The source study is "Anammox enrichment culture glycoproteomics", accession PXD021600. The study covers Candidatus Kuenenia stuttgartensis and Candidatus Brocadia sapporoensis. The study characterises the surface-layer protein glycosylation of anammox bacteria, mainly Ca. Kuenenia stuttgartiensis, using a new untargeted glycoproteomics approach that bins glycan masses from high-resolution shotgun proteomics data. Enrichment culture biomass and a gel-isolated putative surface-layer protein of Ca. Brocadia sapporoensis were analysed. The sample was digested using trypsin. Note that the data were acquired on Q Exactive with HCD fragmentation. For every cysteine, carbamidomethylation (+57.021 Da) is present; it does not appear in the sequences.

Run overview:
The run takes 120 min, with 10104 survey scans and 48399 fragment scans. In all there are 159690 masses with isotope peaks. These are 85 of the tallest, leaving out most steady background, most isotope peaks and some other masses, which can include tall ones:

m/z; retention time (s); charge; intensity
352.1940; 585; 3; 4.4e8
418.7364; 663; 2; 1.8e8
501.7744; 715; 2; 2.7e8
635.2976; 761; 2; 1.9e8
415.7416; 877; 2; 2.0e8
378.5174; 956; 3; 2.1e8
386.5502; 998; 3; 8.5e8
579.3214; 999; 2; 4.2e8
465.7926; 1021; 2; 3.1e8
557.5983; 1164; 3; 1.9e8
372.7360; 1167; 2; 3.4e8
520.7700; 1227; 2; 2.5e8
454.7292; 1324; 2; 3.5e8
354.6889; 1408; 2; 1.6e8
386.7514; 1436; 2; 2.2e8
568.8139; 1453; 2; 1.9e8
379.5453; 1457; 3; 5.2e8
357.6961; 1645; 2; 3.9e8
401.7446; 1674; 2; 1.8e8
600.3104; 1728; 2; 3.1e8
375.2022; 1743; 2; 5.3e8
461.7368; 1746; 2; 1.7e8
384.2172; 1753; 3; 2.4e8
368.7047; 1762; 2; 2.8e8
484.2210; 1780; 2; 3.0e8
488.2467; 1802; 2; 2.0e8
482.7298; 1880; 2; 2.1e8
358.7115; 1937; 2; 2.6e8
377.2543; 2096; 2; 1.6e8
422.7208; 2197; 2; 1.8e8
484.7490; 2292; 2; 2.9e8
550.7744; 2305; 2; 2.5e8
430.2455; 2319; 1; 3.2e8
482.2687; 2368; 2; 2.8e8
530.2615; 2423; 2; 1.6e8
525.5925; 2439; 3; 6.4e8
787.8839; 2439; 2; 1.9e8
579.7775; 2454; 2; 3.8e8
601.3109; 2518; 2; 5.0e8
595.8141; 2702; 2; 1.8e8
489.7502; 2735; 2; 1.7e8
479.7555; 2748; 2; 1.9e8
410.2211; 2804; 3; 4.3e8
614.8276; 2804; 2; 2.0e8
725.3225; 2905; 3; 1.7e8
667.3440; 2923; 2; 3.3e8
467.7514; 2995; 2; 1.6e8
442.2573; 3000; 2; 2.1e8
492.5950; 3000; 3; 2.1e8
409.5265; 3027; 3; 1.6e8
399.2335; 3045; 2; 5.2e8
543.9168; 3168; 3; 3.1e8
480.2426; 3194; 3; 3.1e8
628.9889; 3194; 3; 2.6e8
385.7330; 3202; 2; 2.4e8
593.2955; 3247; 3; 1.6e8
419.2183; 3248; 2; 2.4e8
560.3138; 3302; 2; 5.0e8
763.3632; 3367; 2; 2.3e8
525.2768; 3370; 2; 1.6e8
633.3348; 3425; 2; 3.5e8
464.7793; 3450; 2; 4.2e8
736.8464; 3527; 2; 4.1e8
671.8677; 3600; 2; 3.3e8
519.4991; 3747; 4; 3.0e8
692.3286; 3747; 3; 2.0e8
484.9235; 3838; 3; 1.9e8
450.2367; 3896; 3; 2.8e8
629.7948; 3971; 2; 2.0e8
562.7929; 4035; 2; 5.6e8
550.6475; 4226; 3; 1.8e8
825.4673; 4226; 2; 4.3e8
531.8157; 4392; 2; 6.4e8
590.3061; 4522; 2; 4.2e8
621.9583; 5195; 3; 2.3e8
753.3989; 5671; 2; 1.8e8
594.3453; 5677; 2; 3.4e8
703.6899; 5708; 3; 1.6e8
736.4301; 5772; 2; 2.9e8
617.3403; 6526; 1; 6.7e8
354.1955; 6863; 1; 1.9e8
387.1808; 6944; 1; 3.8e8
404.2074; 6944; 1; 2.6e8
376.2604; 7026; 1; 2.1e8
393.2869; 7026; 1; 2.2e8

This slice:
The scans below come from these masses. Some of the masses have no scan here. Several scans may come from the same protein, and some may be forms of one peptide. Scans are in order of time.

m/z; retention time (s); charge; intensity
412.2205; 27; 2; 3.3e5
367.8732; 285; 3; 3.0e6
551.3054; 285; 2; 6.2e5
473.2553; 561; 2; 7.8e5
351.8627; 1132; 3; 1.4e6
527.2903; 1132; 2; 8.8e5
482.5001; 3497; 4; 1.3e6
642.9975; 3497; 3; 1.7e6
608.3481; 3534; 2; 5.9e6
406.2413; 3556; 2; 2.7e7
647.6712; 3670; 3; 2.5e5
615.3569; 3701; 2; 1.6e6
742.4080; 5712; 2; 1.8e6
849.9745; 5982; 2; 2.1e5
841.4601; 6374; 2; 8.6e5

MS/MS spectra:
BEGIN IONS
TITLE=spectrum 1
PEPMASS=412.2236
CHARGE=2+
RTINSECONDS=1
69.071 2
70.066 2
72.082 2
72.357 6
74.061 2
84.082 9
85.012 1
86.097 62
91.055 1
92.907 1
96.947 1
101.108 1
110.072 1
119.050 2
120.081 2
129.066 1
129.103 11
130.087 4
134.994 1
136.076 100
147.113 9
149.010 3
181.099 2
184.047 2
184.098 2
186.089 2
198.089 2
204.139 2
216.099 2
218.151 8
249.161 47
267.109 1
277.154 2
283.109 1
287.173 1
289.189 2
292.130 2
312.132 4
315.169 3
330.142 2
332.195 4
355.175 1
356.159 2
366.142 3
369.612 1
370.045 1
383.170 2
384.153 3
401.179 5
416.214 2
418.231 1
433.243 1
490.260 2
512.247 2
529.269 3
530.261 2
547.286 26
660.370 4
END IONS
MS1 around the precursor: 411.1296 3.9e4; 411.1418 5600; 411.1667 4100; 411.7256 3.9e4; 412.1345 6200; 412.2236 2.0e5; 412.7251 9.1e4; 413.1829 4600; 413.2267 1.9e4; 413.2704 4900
What each peak is: imm T (74.061) | imm K-NH3 (84.082) | imm L/I (86.097) | imm K (101.108) | y1-H2O (129.103) | y1-NH3 (130.087) | imm Y (136.076) | y1 (147.113) | NA internal (186.089) | TN-H2O internal (198.089) | TN internal (216.099) | y2 (218.151) | a2 (249.161) | b2 (277.154) | y3-NH3 (315.169) | GGTN internal (330.142) | y3 (332.195) | y4-NH3 (416.214) | y4 (433.243) | y5 (490.260) | y6-NH3 (530.261) | y6 (547.286) | y7 (660.370)
Proposed sequence: YIGGTNAK
ID confidence: 60%
Other possibilities: YLGGTNAK (25%)
Protein: Enolase (eno, Q1PYT0, Kuenenia stuttgartiensis)

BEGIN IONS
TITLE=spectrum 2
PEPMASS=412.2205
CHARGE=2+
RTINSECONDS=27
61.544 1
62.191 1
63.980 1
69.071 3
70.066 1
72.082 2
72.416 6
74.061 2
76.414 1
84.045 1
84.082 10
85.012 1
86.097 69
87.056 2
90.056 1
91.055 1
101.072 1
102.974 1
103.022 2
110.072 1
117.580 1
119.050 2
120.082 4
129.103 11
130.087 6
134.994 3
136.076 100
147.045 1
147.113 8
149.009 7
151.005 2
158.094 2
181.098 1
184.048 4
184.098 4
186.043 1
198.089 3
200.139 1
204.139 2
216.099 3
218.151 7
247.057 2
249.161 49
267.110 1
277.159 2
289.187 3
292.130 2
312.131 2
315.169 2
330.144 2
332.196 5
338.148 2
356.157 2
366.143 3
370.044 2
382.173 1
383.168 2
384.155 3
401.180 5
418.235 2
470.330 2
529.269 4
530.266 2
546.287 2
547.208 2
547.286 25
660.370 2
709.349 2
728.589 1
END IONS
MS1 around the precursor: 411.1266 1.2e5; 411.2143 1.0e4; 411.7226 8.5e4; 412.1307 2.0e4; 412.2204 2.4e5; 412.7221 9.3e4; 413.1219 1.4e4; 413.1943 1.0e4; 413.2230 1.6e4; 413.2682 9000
What each peak is: imm T (74.061) | imm K-NH3 (84.082) | imm L/I (86.097) | imm N (87.056) | y1-H2O (129.103) | y1-NH3 (130.087) | imm Y (136.076) | y1 (147.113) | TN-H2O internal (198.089) | y2-H2O (200.139) | TN internal (216.099) | y2 (218.151) | a2 (249.161) | b2 (277.159) | y3-NH3 (315.169) | GGTN internal (330.144) | y3 (332.196) | y6 (547.286) | y7 (660.370)
Proposed sequence: YIGGTNAK
ID confidence: 65%
Other possibilities: YLGGTNAK (30%)
Protein: Enolase (eno, Q1PYT0, Kuenenia stuttgartiensis)

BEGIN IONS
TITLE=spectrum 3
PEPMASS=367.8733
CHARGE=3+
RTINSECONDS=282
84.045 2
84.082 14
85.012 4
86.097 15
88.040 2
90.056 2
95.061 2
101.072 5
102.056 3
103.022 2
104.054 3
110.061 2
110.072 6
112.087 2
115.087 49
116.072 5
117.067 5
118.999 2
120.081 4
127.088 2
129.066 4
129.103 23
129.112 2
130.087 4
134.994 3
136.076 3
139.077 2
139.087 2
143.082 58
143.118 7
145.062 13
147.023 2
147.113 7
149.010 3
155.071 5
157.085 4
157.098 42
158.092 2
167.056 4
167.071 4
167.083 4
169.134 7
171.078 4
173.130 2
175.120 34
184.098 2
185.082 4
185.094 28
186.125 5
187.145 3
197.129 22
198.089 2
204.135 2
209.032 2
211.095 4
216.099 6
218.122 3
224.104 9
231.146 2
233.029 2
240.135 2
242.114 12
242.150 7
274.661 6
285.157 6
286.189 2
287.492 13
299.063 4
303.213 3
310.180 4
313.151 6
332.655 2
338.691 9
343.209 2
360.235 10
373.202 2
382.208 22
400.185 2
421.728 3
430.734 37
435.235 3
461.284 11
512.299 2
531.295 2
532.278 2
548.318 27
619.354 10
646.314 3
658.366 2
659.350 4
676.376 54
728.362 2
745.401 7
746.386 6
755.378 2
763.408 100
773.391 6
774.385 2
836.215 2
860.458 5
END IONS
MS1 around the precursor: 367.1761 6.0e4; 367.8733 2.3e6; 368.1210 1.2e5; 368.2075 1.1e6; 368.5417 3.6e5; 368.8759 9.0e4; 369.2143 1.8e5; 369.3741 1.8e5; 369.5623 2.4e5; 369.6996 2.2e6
What each peak is: imm K-NH3 (84.082) | GA-CO internal (101.072) | imm R-NH3 (112.087) | a2 (115.087) | SG-CO internal (117.067) | GA internal (129.066) | imm R (129.112) | b2 (143.082) | SG internal (145.062) | PS-CO internal (157.098) | y1-NH3 (158.092) | PS-H2O internal (167.083) | VP-CO internal (169.134) | y1 (175.120) | PS internal (185.094) | GK internal (186.125) | VP internal (197.129) | SGA-H2O internal (198.089) | SGA internal (216.099) | PSG-H2O internal (224.104) | y4^2+ (231.146) | PSG internal (242.114) | b3 (242.150) | y5^2+ (274.661) | y2-NH3 (286.189) | y9^3+ (287.492) | y2 (303.213) | y6^2+ (310.180) | PSGA internal (313.151) | y7^2+ (338.691) | y3-NH3 (343.209) | y3 (360.235) | y8-H2O^2+ (373.202) | y8^2+ (382.208) | PSGAS internal (400.185) | y9-H2O^2+ (421.728) | y9^2+ (430.734) | y4 (461.284) | y5-NH3 (531.295) | y5 (548.318) | y6 (619.354) | y7-H2O (658.366) | y7-NH3 (659.350) | y7 (676.376) | y8-H2O (745.401) | y8-NH3 (746.386) | y8 (763.408) | y9 (860.458)
Proposed sequence: AAVPSGASTGKR
ID confidence: 99%
Other possibilities: none close
Protein: Enolase (eno, Q1PYT0, Kuenenia stuttgartiensis)

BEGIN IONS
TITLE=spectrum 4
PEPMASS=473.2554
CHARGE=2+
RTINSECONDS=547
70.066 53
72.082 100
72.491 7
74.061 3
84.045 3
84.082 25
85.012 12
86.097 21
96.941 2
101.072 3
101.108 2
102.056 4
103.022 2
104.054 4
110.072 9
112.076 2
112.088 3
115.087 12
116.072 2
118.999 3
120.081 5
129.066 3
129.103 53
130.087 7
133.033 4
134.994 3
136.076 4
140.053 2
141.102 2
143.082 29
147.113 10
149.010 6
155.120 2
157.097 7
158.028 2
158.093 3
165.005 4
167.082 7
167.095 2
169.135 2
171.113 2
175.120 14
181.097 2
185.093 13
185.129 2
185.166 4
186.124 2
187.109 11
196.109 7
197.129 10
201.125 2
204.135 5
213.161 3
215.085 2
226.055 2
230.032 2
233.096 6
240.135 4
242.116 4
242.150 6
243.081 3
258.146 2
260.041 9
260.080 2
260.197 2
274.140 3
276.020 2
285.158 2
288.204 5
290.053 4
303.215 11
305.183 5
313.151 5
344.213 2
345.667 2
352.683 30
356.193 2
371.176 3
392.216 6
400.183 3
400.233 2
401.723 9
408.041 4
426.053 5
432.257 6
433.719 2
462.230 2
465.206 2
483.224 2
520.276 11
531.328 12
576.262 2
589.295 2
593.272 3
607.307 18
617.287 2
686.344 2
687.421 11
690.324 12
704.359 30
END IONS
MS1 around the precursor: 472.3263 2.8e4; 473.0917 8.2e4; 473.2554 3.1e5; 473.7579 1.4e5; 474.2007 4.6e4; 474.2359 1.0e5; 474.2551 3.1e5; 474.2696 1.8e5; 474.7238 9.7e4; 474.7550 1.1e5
Relative to scan 3, the neutral mass is about 156.10 Da lighter. Shared peaks include scan 3's b2 and b3. Shifted by that mass: scan 3's y2 to 147.113 (y1 here), y3 to 204.135 (y2 here), y4 to 305.183 (y3 here), y5 to 392.216 (y4 here), y7 to 520.276 (y6 here).
What each peak is: imm P (70.066) | imm V (72.082) | imm T (74.061) | imm K-NH3 (84.082) | GA-CO internal (101.072) | imm K (101.108) | a2 (115.087) | GA internal (129.066) | y1-H2O (129.103) | y1-NH3 (130.087) | b2 (143.082) | y1 (147.113) | PS-CO internal (157.097) | PS-H2O internal (167.082) | VP-CO internal (169.135) | AV internal (171.113) | PS internal (185.093) | y2-H2O (186.124) | y2-NH3 (187.109) | VP internal (197.129) | y2 (204.135) | PSG internal (242.116) | b3 (242.150) | y3 (305.183) | PSGA internal (313.151) | y8^2+ (352.683) | y4 (392.216) | PSGAS internal (400.183) | y6 (520.276) | y7-H2O (589.295) | y7 (607.307) | y8-H2O (686.344) | y8 (704.359)
Proposed sequence: AAVPSGASTGK
ID confidence: 99%
Other possibilities: none close
Protein: Enolase (eno, Q1PYT0, Kuenenia stuttgartiensis)

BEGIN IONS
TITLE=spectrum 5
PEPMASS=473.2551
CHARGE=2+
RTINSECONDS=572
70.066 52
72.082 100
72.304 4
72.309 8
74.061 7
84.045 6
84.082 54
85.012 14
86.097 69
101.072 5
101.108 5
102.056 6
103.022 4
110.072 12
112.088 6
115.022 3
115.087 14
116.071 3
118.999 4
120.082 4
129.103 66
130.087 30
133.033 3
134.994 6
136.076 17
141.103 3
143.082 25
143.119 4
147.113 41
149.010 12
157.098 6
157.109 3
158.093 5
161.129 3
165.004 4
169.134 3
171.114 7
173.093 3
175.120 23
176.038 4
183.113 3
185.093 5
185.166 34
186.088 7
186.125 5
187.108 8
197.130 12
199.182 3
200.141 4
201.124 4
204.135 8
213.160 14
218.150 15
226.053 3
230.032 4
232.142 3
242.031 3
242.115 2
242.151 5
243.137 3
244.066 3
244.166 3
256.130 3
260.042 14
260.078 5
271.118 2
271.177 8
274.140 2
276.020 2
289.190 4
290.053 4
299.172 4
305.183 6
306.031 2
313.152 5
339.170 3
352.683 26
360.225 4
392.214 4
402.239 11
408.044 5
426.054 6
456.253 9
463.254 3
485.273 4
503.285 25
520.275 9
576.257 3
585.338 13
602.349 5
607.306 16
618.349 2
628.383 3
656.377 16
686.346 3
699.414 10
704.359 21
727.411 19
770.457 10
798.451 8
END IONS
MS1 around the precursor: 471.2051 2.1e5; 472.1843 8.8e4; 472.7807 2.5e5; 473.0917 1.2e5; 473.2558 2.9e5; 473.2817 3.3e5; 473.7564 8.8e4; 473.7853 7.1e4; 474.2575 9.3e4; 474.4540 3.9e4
Same precursor as scan 4 and at about the same time. Shared peaks include that scan's y1, y2, y3, y4, y6, y7, y8 and y8^2+.
What each peak is: imm P (70.066) | imm V (72.082) | imm T (74.061) | imm K-NH3 (84.082) | imm K (101.108) | a2 (115.087) | y1-H2O (129.103) | y1-NH3 (130.087) | b2 (143.082) | y1 (147.113) | y2-H2O (186.125) | y2-NH3 (187.108) | y2 (204.135) | PSG internal (242.115) | b3 (242.151) | y3 (305.183) | PSGA internal (313.152) | y8^2+ (352.683) | y4 (392.214) | y5 (463.254) | y6 (520.275) | y7 (607.306) | y8-H2O (686.346) | y8 (704.359)
Proposed sequence: AAVPSGASTGK
ID confidence: 99%
Other possibilities: none close
Protein: Enolase (eno, Q1PYT0, Kuenenia stuttgartiensis)

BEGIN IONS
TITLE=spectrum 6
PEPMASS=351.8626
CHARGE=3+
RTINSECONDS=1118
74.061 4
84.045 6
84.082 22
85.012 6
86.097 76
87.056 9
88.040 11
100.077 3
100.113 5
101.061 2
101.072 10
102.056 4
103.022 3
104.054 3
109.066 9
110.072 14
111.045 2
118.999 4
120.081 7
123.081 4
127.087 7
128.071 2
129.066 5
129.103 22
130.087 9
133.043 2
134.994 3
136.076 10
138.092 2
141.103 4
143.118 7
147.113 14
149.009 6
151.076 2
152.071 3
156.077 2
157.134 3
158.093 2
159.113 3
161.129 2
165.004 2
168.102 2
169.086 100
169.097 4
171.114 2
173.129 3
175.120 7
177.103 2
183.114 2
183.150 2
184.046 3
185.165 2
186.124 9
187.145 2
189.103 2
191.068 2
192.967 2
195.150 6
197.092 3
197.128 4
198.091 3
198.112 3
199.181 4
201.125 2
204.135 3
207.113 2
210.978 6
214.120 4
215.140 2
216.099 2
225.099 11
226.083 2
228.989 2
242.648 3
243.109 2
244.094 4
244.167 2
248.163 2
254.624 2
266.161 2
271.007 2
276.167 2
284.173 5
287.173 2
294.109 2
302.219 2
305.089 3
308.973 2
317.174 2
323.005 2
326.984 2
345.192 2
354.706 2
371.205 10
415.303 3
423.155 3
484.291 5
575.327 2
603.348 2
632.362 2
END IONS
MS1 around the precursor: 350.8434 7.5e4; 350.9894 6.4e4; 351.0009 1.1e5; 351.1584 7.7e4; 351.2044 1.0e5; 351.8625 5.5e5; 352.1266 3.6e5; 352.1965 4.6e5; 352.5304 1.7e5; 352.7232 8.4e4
What each peak is: y1^2+ (74.061) | imm E-H2O (84.045) | imm K-NH3 (84.082) | imm L/I (86.097) | a1 (87.056) | imm E (102.056) | imm H (110.072) | y1-H2O (129.103) | y1-NH3 (130.087) | y1 (147.113) | y3-H2O^2+ (177.103) | a2 (186.124) | b2-NH3 (197.092) | b2 (214.120) | y4^2+ (242.648) | y2-H2O (266.161) | y2 (284.173) | y6-H2O^2+ (354.706) | y3 (371.205) | y4 (484.291)
Proposed sequence: NVNEIISHK
ID confidence: 98%
Other possibilities: none close
Protein: Enolase (eno, Q1PYT0, Kuenenia stuttgartiensis)

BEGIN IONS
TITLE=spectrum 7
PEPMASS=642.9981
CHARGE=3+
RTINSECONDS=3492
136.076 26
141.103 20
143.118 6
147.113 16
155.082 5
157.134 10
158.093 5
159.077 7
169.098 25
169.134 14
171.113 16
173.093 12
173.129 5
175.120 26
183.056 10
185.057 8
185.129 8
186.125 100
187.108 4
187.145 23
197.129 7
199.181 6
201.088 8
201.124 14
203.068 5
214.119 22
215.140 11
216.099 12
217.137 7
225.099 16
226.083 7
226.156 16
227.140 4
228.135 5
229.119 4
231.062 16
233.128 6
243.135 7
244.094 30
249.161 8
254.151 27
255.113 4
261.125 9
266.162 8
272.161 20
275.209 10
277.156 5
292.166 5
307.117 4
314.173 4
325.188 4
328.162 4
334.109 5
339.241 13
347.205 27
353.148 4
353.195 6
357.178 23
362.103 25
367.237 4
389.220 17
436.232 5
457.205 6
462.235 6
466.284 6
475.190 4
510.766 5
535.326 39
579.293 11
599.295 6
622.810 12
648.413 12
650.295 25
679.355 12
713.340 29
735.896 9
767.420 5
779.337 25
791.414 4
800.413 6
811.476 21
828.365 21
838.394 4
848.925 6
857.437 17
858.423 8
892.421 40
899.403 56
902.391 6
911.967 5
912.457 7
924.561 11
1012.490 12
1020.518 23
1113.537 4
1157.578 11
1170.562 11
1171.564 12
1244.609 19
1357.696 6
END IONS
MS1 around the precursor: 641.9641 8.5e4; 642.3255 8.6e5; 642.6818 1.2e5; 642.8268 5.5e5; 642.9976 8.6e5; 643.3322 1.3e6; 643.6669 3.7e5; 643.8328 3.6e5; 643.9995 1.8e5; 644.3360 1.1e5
Relative to scan 6, the neutral mass is about 873.41 Da heavier. Recurring here: scan 6's b2. Shifted by that mass, divided by the ion's charge: scan 6's y1 to 1020.518 (y9 here), y1^2+ to 510.766 (y9^2+ here), y2 to 1157.578 (y10 here), y3 to 1244.609 (y11 here), y4 to 1357.696 (y12 here).
What each peak is: y1-NH3 (158.093) | y1 (175.120) | a2 (186.125) | b2 (214.119) | b3 (328.162) | y3 (347.205) | SHK internal (353.195) | NEI internal (357.178) | b4 (457.205) | y4 (462.235) | y9^2+ (510.766) | y10^2+ (579.293) | y11^2+ (622.810) | y6 (650.295) | y12^2+ (679.355) | y13^2+ (735.896) | y7 (779.337) | y14-H2O^2+ (791.414) | y14^2+ (800.413) | y15-NH3^2+ (848.925) | y15^2+ (857.437) | y8 (892.421) | y9 (1020.518) | y10 (1157.578) | y11 (1244.609) | y12 (1357.696)
Proposed sequence: NVNEIISHKLEGMDATR
ID confidence: 99%
Other possibilities: none close
Protein: Enolase (eno, Q1PYT0, Kuenenia stuttgartiensis)
Probable co-eluting peptide: DDMLYLPYKK (2+), giving y1 (147.113) | b2 (231.062) | y2 (275.209) | b3 (362.103) | b4 (475.190) | y4 (535.326) | y5 (648.413) | y6 (811.476) | y7 (924.561)

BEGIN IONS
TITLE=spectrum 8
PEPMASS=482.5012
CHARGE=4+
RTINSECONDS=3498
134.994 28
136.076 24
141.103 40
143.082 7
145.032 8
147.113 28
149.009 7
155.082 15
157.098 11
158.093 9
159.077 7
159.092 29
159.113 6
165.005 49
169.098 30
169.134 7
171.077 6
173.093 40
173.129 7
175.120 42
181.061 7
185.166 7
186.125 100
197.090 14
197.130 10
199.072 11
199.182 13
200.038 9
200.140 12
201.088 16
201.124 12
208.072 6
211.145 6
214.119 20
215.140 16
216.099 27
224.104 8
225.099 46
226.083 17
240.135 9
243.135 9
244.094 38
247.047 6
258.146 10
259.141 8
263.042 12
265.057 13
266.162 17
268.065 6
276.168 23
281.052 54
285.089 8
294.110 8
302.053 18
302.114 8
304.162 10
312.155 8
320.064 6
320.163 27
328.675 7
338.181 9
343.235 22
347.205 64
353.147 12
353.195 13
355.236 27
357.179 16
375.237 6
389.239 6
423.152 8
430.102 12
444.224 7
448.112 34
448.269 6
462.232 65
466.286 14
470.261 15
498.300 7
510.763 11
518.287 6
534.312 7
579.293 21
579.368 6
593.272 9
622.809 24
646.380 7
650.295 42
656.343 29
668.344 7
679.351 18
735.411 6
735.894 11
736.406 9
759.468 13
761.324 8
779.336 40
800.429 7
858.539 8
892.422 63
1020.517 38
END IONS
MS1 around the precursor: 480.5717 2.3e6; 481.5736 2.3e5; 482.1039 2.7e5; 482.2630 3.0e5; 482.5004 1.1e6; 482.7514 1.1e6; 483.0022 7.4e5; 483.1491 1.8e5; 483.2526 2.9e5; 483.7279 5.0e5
Same neutral mass as scan 7, at another charge and at about the same time. The peaks in common include scan 7's y7, y8, y9, y9^2+, y10^2+, y11^2+, y12^2+ and y13^2+.
What each peak is: y1-NH3 (158.093) | y1 (175.120) | a2 (186.125) | b2-NH3 (197.090) | b2 (214.119) | y2-NH3 (259.141) | y2 (276.168) | ISH internal (338.181) | y3 (347.205) | SHK internal (353.195) | NEI internal (357.179) | y4-H2O (444.224) | y4 (462.232) | NEII internal (470.261) | y9^2+ (510.763) | b9^2+ (518.287) | y10^2+ (579.293) | y5 (593.272) | y11^2+ (622.809) | y6 (650.295) | y12^2+ (679.351) | y13^2+ (735.894) | y7-H2O (761.324) | y7 (779.336) | y8 (892.422) | y9 (1020.517)
Proposed sequence: NVNEIISHKLEGMDATR
ID confidence: 99%
Other possibilities: none close
Protein: Enolase (eno, Q1PYT0, Kuenenia stuttgartiensis)

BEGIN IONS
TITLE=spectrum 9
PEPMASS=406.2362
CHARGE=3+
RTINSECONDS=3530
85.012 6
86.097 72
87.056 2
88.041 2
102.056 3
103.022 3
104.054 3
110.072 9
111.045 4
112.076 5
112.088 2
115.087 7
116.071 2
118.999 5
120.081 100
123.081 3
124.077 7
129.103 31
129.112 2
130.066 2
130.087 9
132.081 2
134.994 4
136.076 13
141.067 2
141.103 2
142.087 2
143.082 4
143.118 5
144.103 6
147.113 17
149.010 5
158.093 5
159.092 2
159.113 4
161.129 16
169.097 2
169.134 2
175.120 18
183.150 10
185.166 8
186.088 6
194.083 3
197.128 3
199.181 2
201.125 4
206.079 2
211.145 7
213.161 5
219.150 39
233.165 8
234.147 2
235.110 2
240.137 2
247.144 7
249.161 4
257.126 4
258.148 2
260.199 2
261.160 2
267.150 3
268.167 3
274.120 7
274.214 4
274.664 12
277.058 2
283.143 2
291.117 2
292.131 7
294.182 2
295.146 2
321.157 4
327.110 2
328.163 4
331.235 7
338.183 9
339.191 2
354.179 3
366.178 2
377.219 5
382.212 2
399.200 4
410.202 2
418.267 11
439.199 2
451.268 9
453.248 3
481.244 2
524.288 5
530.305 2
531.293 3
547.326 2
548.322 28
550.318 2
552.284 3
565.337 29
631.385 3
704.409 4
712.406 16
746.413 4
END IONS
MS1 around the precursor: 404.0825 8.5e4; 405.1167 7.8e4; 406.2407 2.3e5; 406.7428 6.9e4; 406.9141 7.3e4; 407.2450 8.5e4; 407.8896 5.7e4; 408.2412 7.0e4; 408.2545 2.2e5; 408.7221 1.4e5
What each peak is: imm L/I (86.097) | imm N (87.056) | imm R-NH3 (112.088) | a2 (115.087) | imm Y (136.076) | b2 (143.082) | y1-NH3 (158.093) | y1 (175.120) | AAN internal (257.126) | y4^2+ (274.664) | y2-NH3 (321.157) | b4 (328.163) | y2 (338.183) | b5 (399.200) | y3 (451.268) | y4-NH3 (531.293) | y4 (548.322) | b7-NH3 (552.284) | y6 (704.409)
Proposed sequence: AAANALGVPLYR selected as M+1
ID confidence: 99%
Other possibilities: none close
Protein: Enolase (eno, Q1PYT0, Kuenenia stuttgartiensis)

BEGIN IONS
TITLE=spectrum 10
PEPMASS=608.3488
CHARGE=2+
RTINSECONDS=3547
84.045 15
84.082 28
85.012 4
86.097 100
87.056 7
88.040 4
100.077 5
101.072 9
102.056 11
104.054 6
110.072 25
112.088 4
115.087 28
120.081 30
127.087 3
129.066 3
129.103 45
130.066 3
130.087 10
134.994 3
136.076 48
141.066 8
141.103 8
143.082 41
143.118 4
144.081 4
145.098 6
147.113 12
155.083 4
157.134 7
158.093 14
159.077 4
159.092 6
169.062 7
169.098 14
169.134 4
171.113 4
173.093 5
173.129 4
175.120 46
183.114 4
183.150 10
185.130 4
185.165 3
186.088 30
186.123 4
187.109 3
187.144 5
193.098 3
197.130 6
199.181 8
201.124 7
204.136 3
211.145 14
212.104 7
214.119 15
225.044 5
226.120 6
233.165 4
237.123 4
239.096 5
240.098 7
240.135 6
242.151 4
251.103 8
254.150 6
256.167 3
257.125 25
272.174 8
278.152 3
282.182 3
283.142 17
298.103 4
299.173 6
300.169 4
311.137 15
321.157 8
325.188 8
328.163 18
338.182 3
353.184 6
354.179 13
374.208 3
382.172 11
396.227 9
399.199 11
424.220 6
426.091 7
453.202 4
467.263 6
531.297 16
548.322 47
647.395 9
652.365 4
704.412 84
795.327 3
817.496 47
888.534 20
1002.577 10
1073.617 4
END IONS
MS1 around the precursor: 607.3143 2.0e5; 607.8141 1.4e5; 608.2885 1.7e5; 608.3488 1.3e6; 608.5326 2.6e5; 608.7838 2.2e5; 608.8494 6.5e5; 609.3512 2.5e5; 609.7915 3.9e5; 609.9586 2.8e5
What each peak is: imm L/I (86.097) | imm N (87.056) | imm R-NH3 (112.088) | a2 (115.087) | imm Y (136.076) | b2 (143.082) | LG-CO internal (143.118) | AL-CO internal (157.134) | y1-NH3 (158.093) | VP-CO internal (169.134) | LG internal (171.113) | y1 (175.120) | PL-CO internal (183.150) | AL internal (185.130) | AN internal (186.088) | a3 (186.123) | VP internal (197.130) | PL internal (211.145) | b3 (214.119) | ALG internal (242.151) | GVP internal (254.150) | AAN internal (257.125) | NAL internal (299.173) | a4 (300.169) | b4-NH3 (311.137) | y2-NH3 (321.157) | b4 (328.163) | y2 (338.182) | PLY internal (374.208) | b5-NH3 (382.172) | b5 (399.199) | y4-NH3 (531.297) | y4 (548.322) | y5 (647.395) | y6 (704.412) | y7 (817.496) | y8 (888.534) | y9 (1002.577) | y10 (1073.617)
Proposed sequence: AAANALGVPLYR
ID confidence: 99%
Other possibilities: none close
Protein: Enolase (eno, Q1PYT0, Kuenenia stuttgartiensis)

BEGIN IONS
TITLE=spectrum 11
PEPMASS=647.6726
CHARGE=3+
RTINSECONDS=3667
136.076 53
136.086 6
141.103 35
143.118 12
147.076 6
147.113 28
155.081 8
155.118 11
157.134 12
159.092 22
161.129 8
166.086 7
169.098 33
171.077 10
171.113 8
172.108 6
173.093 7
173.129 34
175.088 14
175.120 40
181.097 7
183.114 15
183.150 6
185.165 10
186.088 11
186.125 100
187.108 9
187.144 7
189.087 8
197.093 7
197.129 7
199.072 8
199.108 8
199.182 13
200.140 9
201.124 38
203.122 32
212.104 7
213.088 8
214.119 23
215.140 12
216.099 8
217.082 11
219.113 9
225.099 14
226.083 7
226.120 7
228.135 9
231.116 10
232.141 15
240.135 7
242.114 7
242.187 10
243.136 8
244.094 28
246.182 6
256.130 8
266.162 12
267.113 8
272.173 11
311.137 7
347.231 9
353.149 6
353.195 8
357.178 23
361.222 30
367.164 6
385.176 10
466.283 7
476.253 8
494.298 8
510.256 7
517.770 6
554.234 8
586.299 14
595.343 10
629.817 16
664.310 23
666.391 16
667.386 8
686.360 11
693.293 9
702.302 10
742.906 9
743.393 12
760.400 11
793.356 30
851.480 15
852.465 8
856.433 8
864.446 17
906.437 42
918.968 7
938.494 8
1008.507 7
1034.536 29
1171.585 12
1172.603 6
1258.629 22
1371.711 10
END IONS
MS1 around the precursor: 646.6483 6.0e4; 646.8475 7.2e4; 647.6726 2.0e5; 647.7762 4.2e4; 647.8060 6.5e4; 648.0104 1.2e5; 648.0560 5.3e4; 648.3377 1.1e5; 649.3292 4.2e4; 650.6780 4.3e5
Relative to scan 8, this peptide measures about 14.02 Da heavier. The peaks in common include scan 8's b2. Moved by the same mass: that scan's y3 to 361.222, y4 to 476.253, y6 to 664.310, y7 to 793.356, y8 to 906.437.
What each peak is: y1-NH3 (172.108) | a2 (186.125) | b2-NH3 (197.093) | b2 (214.119) | y2-H2O (272.173) | b3-NH3 (311.137) | SHK internal (353.195) | NEI internal (357.178) | y3 (361.222) | ISHK internal (466.283) | y4 (476.253) | y9^2+ (517.770) | y10^2+ (586.299) | y11^2+ (629.817) | y6 (664.310) | y12^2+ (686.360) | y13^2+ (742.906) | y7 (793.356) | y15^2+ (864.446) | y8 (906.437) | y9 (1034.536) | y10 (1171.585) | y11 (1258.629) | y12 (1371.711)
Proposed sequence: NVNEIISHKLEGMDATR[Methyl]
ID confidence: 55%
Other possibilities: NVNEIISHKLEGMD[Methyl]ATR (20%); another sequence or form (25%)
Protein: Enolase (eno, Q1PYT0, Kuenenia stuttgartiensis), if the peptide is right

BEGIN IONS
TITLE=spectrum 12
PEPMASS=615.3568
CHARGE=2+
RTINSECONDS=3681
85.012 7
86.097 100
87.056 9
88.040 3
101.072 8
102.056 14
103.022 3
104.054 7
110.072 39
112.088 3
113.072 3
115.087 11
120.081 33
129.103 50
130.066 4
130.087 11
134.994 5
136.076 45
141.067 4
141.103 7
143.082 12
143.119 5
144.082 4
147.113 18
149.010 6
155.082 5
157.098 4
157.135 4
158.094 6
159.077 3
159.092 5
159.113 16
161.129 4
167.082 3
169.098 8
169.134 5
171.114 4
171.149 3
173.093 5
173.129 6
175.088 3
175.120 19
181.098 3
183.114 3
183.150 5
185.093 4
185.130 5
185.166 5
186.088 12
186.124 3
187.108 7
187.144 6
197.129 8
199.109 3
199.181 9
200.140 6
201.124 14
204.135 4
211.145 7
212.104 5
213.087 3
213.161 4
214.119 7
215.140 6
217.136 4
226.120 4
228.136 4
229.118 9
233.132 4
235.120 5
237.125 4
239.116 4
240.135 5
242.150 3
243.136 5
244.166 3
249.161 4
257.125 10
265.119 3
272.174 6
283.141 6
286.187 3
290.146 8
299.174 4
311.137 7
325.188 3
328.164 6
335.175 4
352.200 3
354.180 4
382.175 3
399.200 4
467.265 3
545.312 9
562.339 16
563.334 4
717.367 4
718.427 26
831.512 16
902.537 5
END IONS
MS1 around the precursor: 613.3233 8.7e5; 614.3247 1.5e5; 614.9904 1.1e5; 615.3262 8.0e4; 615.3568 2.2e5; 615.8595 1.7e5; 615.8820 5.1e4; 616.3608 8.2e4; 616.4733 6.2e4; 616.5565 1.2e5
What each peak is: no assignments
Proposed sequence: unknown

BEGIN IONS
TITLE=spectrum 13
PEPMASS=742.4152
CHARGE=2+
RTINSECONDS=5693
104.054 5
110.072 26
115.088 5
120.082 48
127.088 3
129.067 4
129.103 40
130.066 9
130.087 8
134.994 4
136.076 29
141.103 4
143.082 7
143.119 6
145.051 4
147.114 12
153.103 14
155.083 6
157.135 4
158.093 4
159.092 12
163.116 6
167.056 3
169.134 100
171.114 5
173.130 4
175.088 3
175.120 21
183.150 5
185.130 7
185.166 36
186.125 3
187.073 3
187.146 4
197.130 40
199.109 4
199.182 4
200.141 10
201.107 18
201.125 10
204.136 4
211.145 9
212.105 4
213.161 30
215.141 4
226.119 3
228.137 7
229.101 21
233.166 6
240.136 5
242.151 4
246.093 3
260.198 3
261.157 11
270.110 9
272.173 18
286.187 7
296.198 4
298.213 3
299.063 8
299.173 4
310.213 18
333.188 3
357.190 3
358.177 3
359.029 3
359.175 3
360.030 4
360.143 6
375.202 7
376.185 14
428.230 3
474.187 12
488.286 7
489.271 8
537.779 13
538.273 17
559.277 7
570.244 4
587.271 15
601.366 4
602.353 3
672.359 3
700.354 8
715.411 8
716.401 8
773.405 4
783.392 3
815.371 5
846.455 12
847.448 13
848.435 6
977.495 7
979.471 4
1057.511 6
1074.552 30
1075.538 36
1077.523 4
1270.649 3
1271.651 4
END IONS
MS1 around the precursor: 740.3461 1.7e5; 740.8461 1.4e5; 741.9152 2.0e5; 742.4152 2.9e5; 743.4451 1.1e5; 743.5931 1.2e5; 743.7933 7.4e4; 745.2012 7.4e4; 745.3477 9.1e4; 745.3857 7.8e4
What each peak is: imm M (104.054) | y1-H2O (129.103) | y1-NH3 (130.087) | y1 (147.114) | a2 (185.166) | y2-H2O (186.125) | y2 (204.136) | b2 (213.161) | y3 (261.157) | b3 (310.213) | y4-H2O (357.190) | y4-NH3 (358.177) | MNI internal (359.175) | PMM internal (360.143) | y4 (375.202) | PMMN internal (474.187) | y5 (488.286) | y10^2+ (537.779) | PMMNI internal (587.271) | y6 (601.366) | PMMNIL internal (700.354) | y7 (715.411) | y8 (846.455) | y9 (977.495) | y10-NH3 (1057.511) | y10 (1074.552) | y12 (1270.649) | y12 M+1 (1271.651)
Proposed sequence: VLPVPMMNILNGGK selected as M+1
ID confidence: 90%
Other possibilities: none close
Protein: Enolase (eno, Q1PYT0, Kuenenia stuttgartiensis)

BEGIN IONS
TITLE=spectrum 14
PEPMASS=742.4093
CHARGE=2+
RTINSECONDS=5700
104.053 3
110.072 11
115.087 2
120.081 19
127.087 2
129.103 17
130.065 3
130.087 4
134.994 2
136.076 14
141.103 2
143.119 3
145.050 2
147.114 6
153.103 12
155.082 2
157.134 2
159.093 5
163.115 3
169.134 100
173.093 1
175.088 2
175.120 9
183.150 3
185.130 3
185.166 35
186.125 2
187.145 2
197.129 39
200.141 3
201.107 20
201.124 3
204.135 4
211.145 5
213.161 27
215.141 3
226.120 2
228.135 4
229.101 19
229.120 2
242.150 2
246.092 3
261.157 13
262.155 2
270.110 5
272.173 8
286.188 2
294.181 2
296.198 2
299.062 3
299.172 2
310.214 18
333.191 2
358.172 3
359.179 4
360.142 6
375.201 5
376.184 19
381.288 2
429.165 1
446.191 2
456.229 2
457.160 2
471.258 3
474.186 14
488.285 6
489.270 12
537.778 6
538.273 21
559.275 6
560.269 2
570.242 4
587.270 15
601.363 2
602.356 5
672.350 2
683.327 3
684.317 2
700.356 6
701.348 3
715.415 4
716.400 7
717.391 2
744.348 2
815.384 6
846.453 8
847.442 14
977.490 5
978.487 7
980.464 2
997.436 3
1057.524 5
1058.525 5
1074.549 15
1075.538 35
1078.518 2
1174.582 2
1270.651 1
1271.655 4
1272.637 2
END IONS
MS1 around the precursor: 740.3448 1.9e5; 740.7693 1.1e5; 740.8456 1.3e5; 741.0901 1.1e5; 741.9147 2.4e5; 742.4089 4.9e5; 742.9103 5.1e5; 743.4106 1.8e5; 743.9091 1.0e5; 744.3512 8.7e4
What each peak is: imm M (104.053) | y1-H2O (129.103) | y1-NH3 (130.087) | y1 (147.114) | a2 (185.166) | y2-H2O (186.125) | y2 (204.135) | b2 (213.161) | y3 (261.157) | PVP internal (294.181) | b3 (310.214) | y4-H2O (358.172) | MNI internal (359.179) | PMM internal (360.142) | y4 (376.184) | PMMN internal (474.186) | y5 (489.270) | y10^2+ (538.273) | PMMNI internal (587.270) | y6 (602.356) | PMMNIL internal (700.356) | y7 (716.400) | y8 (847.442) | y9 (978.487) | y10 (1075.538) | y12 (1271.655)
Proposed sequence: VLPVPMMNILN[Deamidated]GGK
ID confidence: 90%
Other possibilities: none close
Protein: Enolase (eno, Q1PYT0, Kuenenia stuttgartiensis)

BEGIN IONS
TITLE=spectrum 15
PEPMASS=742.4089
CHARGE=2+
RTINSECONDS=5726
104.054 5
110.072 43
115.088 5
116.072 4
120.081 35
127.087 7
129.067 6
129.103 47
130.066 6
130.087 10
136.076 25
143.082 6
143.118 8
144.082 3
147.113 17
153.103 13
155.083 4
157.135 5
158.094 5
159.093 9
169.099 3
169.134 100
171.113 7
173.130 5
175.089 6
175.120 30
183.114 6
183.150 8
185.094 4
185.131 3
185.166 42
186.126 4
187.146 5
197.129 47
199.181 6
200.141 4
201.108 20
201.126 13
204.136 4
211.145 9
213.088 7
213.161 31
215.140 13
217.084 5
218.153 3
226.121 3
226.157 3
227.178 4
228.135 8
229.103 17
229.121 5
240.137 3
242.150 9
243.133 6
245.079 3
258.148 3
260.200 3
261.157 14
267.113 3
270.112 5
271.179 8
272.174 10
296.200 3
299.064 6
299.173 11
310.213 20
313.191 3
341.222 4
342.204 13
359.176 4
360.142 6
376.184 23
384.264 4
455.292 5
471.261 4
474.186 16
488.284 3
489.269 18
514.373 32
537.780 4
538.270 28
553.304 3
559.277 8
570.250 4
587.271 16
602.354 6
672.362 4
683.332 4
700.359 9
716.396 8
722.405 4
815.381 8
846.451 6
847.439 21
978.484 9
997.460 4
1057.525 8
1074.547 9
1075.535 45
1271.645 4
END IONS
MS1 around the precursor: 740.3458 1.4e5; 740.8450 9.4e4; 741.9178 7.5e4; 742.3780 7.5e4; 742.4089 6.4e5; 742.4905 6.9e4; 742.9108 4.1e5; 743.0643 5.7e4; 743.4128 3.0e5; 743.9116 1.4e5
The same precursor as scan 14 and at about the same time. The peaks in common include that scan's y5, y6, y7, y8, y9, y10, y10^2+ and y12.
What each peak is: imm M (104.054) | y1-H2O (129.103) | y1-NH3 (130.087) | y1 (147.113) | a2 (185.166) | y2-H2O (186.126) | y2 (204.136) | b2 (213.161) | y3 (261.157) | b3 (310.213) | NIL internal (341.222) | ILN[Deamidated] internal (342.204) | MNI internal (359.176) | PMM internal (360.142) | y4 (376.184) | PMMN internal (474.186) | y5 (489.269) | y10^2+ (538.270) | PMMNI internal (587.271) | y6 (602.354) | PMMNIL internal (700.359) | y7 (716.396) | y8 (847.439) | y9 (978.484) | y10 (1075.535) | y12 (1271.645)
Proposed sequence: VLPVPMMNILN[Deamidated]GGK
ID confidence: 99%
Other possibilities: none close
Protein: Enolase (eno, Q1PYT0, Kuenenia stuttgartiensis)

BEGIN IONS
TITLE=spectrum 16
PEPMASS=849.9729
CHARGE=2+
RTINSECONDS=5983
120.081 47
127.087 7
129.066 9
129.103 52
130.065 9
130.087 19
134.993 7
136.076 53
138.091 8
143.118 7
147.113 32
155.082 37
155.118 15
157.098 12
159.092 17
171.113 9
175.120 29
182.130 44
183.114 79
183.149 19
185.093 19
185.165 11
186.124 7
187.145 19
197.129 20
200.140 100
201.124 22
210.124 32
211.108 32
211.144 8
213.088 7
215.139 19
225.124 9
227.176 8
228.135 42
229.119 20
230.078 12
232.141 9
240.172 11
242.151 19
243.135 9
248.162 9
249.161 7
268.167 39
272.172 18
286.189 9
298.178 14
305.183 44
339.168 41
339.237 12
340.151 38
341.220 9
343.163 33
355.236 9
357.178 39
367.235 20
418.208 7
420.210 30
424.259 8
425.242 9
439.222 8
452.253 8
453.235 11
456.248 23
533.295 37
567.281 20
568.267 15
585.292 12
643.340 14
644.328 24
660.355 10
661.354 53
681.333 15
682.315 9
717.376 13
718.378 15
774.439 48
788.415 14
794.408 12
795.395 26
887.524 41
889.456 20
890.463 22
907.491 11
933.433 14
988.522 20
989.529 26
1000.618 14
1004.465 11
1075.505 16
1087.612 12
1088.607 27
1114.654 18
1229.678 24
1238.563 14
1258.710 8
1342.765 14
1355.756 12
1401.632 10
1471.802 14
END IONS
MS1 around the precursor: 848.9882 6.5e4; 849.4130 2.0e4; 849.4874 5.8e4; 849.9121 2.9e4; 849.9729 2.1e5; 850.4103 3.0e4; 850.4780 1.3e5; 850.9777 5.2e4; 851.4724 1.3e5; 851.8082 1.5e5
What each peak is: y1-H2O (129.103) | y1-NH3 (130.087) | y1 (147.113) | a2 (200.140) | VE-CO internal (201.124) | b2-H2O (210.124) | b2-NH3 (211.108) | EI-CO internal (215.139) | EI-H2O internal (225.124) | LL internal (227.176) | b2 (228.135) | VE internal (229.119) | DN internal (230.078) | IQ internal (242.151) | EI internal (243.135) | y2 (248.162) | y3 (305.183) | b3-H2O (339.168) | b3-NH3 (340.151) | NLL internal (341.220) | IDN internal (343.163) | LIQ internal (355.236) | b3 (357.178) | y4 (420.210) | b4-H2O (452.253) | b4-NH3 (453.235) | IDNL internal (456.248) | y5 (533.295) | b5-H2O (567.281) | b5-NH3 (568.267) | b5 (585.292) | y6-H2O (643.340) | y6-NH3 (644.328) | y6 (661.354) | y7 (774.439) | b7-H2O (794.408) | b7-NH3 (795.395) | y8 (887.524) | b8-H2O (907.491) | y10 (1114.654) | y11 (1229.678) | y12 (1342.765) | y13 (1471.802)
Proposed sequence: QVEIDNLLIQLDGTK
ID confidence: 99%
Other possibilities: none close
Protein: Enolase (eno, Q1PYT0, Kuenenia stuttgartiensis)
Probable co-eluting peptide: SPIYYAAGSIEEGEGR (2+), giving y1 (175.120) | b2 (185.093) | y2 (232.141) | b3 (298.178) | y4 (418.208) | y9 (933.433) | y10 (1004.465) | y11 (1075.505) | y12 (1238.563) | y13 (1401.632)

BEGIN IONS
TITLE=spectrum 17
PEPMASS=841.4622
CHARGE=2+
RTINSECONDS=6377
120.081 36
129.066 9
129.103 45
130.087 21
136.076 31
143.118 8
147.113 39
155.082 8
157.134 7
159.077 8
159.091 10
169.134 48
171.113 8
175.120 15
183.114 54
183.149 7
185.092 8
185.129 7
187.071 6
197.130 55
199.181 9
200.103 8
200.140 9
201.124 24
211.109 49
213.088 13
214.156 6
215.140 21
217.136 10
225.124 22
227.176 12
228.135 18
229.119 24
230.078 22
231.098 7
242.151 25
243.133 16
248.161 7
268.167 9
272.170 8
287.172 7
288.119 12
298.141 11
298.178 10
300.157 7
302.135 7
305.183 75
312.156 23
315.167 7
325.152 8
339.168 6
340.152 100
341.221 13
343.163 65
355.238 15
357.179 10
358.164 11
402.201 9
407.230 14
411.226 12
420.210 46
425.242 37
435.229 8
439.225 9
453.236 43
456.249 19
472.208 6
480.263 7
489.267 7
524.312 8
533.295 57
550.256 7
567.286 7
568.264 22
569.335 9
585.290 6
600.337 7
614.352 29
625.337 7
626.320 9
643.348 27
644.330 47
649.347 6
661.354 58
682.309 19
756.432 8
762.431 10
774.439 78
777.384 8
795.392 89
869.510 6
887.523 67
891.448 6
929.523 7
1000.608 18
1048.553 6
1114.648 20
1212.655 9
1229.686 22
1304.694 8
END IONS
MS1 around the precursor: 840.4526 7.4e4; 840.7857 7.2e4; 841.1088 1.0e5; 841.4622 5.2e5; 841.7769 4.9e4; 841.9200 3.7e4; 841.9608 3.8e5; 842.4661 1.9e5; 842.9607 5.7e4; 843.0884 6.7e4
Compared with scan 16, this peptide measures about 17.02 Da lighter. Shared peaks include that scan's y3, y4, y5, y6, y7, y8, y10 and y11. Shifted by that mass: that scan's b2 to 211.109, b3 to 340.152, b5 to 568.264.
What each peak is: y1-H2O (129.103) | y1-NH3 (130.087) | y1 (147.113) | GT internal (159.077) | a2 (183.114) | LL-CO internal (199.181) | NL-CO internal (200.140) | VE-CO internal (201.124) | b2 (211.109) | IQ-CO internal (214.156) | EI-CO internal (215.140) | EI-H2O internal (225.124) | LL internal (227.176) | NL internal (228.135) | VE internal (229.119) | DN internal (230.078) | IQ internal (242.151) | EI internal (243.133) | y2 (248.161) | y3-H2O (287.172) | y3 (305.183) | a3 (312.156) | b3 (340.152) | NLL internal (341.221) | IDN internal (343.163) | LIQ internal (355.238) | QLD internal (357.179) | EID internal (358.164) | y4-H2O (402.201) | y4 (420.210) | a4 (425.242) | b4-H2O (435.229) | b4 (453.236) | IDNL internal (456.249) | EIDN internal (472.208) | y5 (533.295) | b5-H2O (550.256) | b5 (568.264) | y6-H2O (643.348) | y6-NH3 (644.330) | y6 (661.354) | b6 (682.309) | y7-H2O (756.432) | y7 (774.439) | b7-H2O (777.384) | b7 (795.392) | y8-H2O (869.510) | y8 (887.523) | b8-NH3 (891.448) | y9 (1000.608) | y10 (1114.648) | y11-NH3 (1212.655) | y11 (1229.686)
Proposed sequence: [Gln->pyro-Glu]-QVEIDNLLIQLDGTK
ID confidence: 99%
Other possibilities: none close
Protein: Enolase (eno, Q1PYT0, Kuenenia stuttgartiensis)

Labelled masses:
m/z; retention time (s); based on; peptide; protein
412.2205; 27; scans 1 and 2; YIGGTNAK (I or L uncertain); eno
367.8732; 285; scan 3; AAVPSGASTGKR; eno
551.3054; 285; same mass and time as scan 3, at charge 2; AAVPSGASTGKR; eno
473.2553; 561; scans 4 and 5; AAVPSGASTGK; eno
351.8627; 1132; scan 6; NVNEIISHK; eno
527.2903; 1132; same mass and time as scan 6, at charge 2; NVNEIISHK; eno
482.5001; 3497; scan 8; NVNEIISHKLEGMDATR; eno
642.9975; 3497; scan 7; NVNEIISHKLEGMDATR; eno
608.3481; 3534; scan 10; AAANALGVPLYR; eno
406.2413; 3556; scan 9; AAANALGVPLYR selected as M+1; eno
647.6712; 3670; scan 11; NVNEIISHKLEGMDATR[Methyl] (uncertain); eno, if the peptide is right
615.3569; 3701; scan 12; unassigned; -
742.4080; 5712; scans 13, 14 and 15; VLPVPMMNILN[Deamidated]GGK; eno
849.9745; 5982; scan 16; QVEIDNLLIQLDGTK; eno
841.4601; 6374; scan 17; [Gln->pyro-Glu]-QVEIDNLLIQLDGTK; eno

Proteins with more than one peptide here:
- Scans 1, 2, 3, 4, 5, 6, 7, 8, 9, 10, 13, 14, 15, 16 and 17: 8 peptides of Enolase (eno, Q1PYT0, Kuenenia stuttgartiensis). These scans cover residues 35-46, 71-102 and 122-155 of its 430 residues. Scan 11 may belong here too.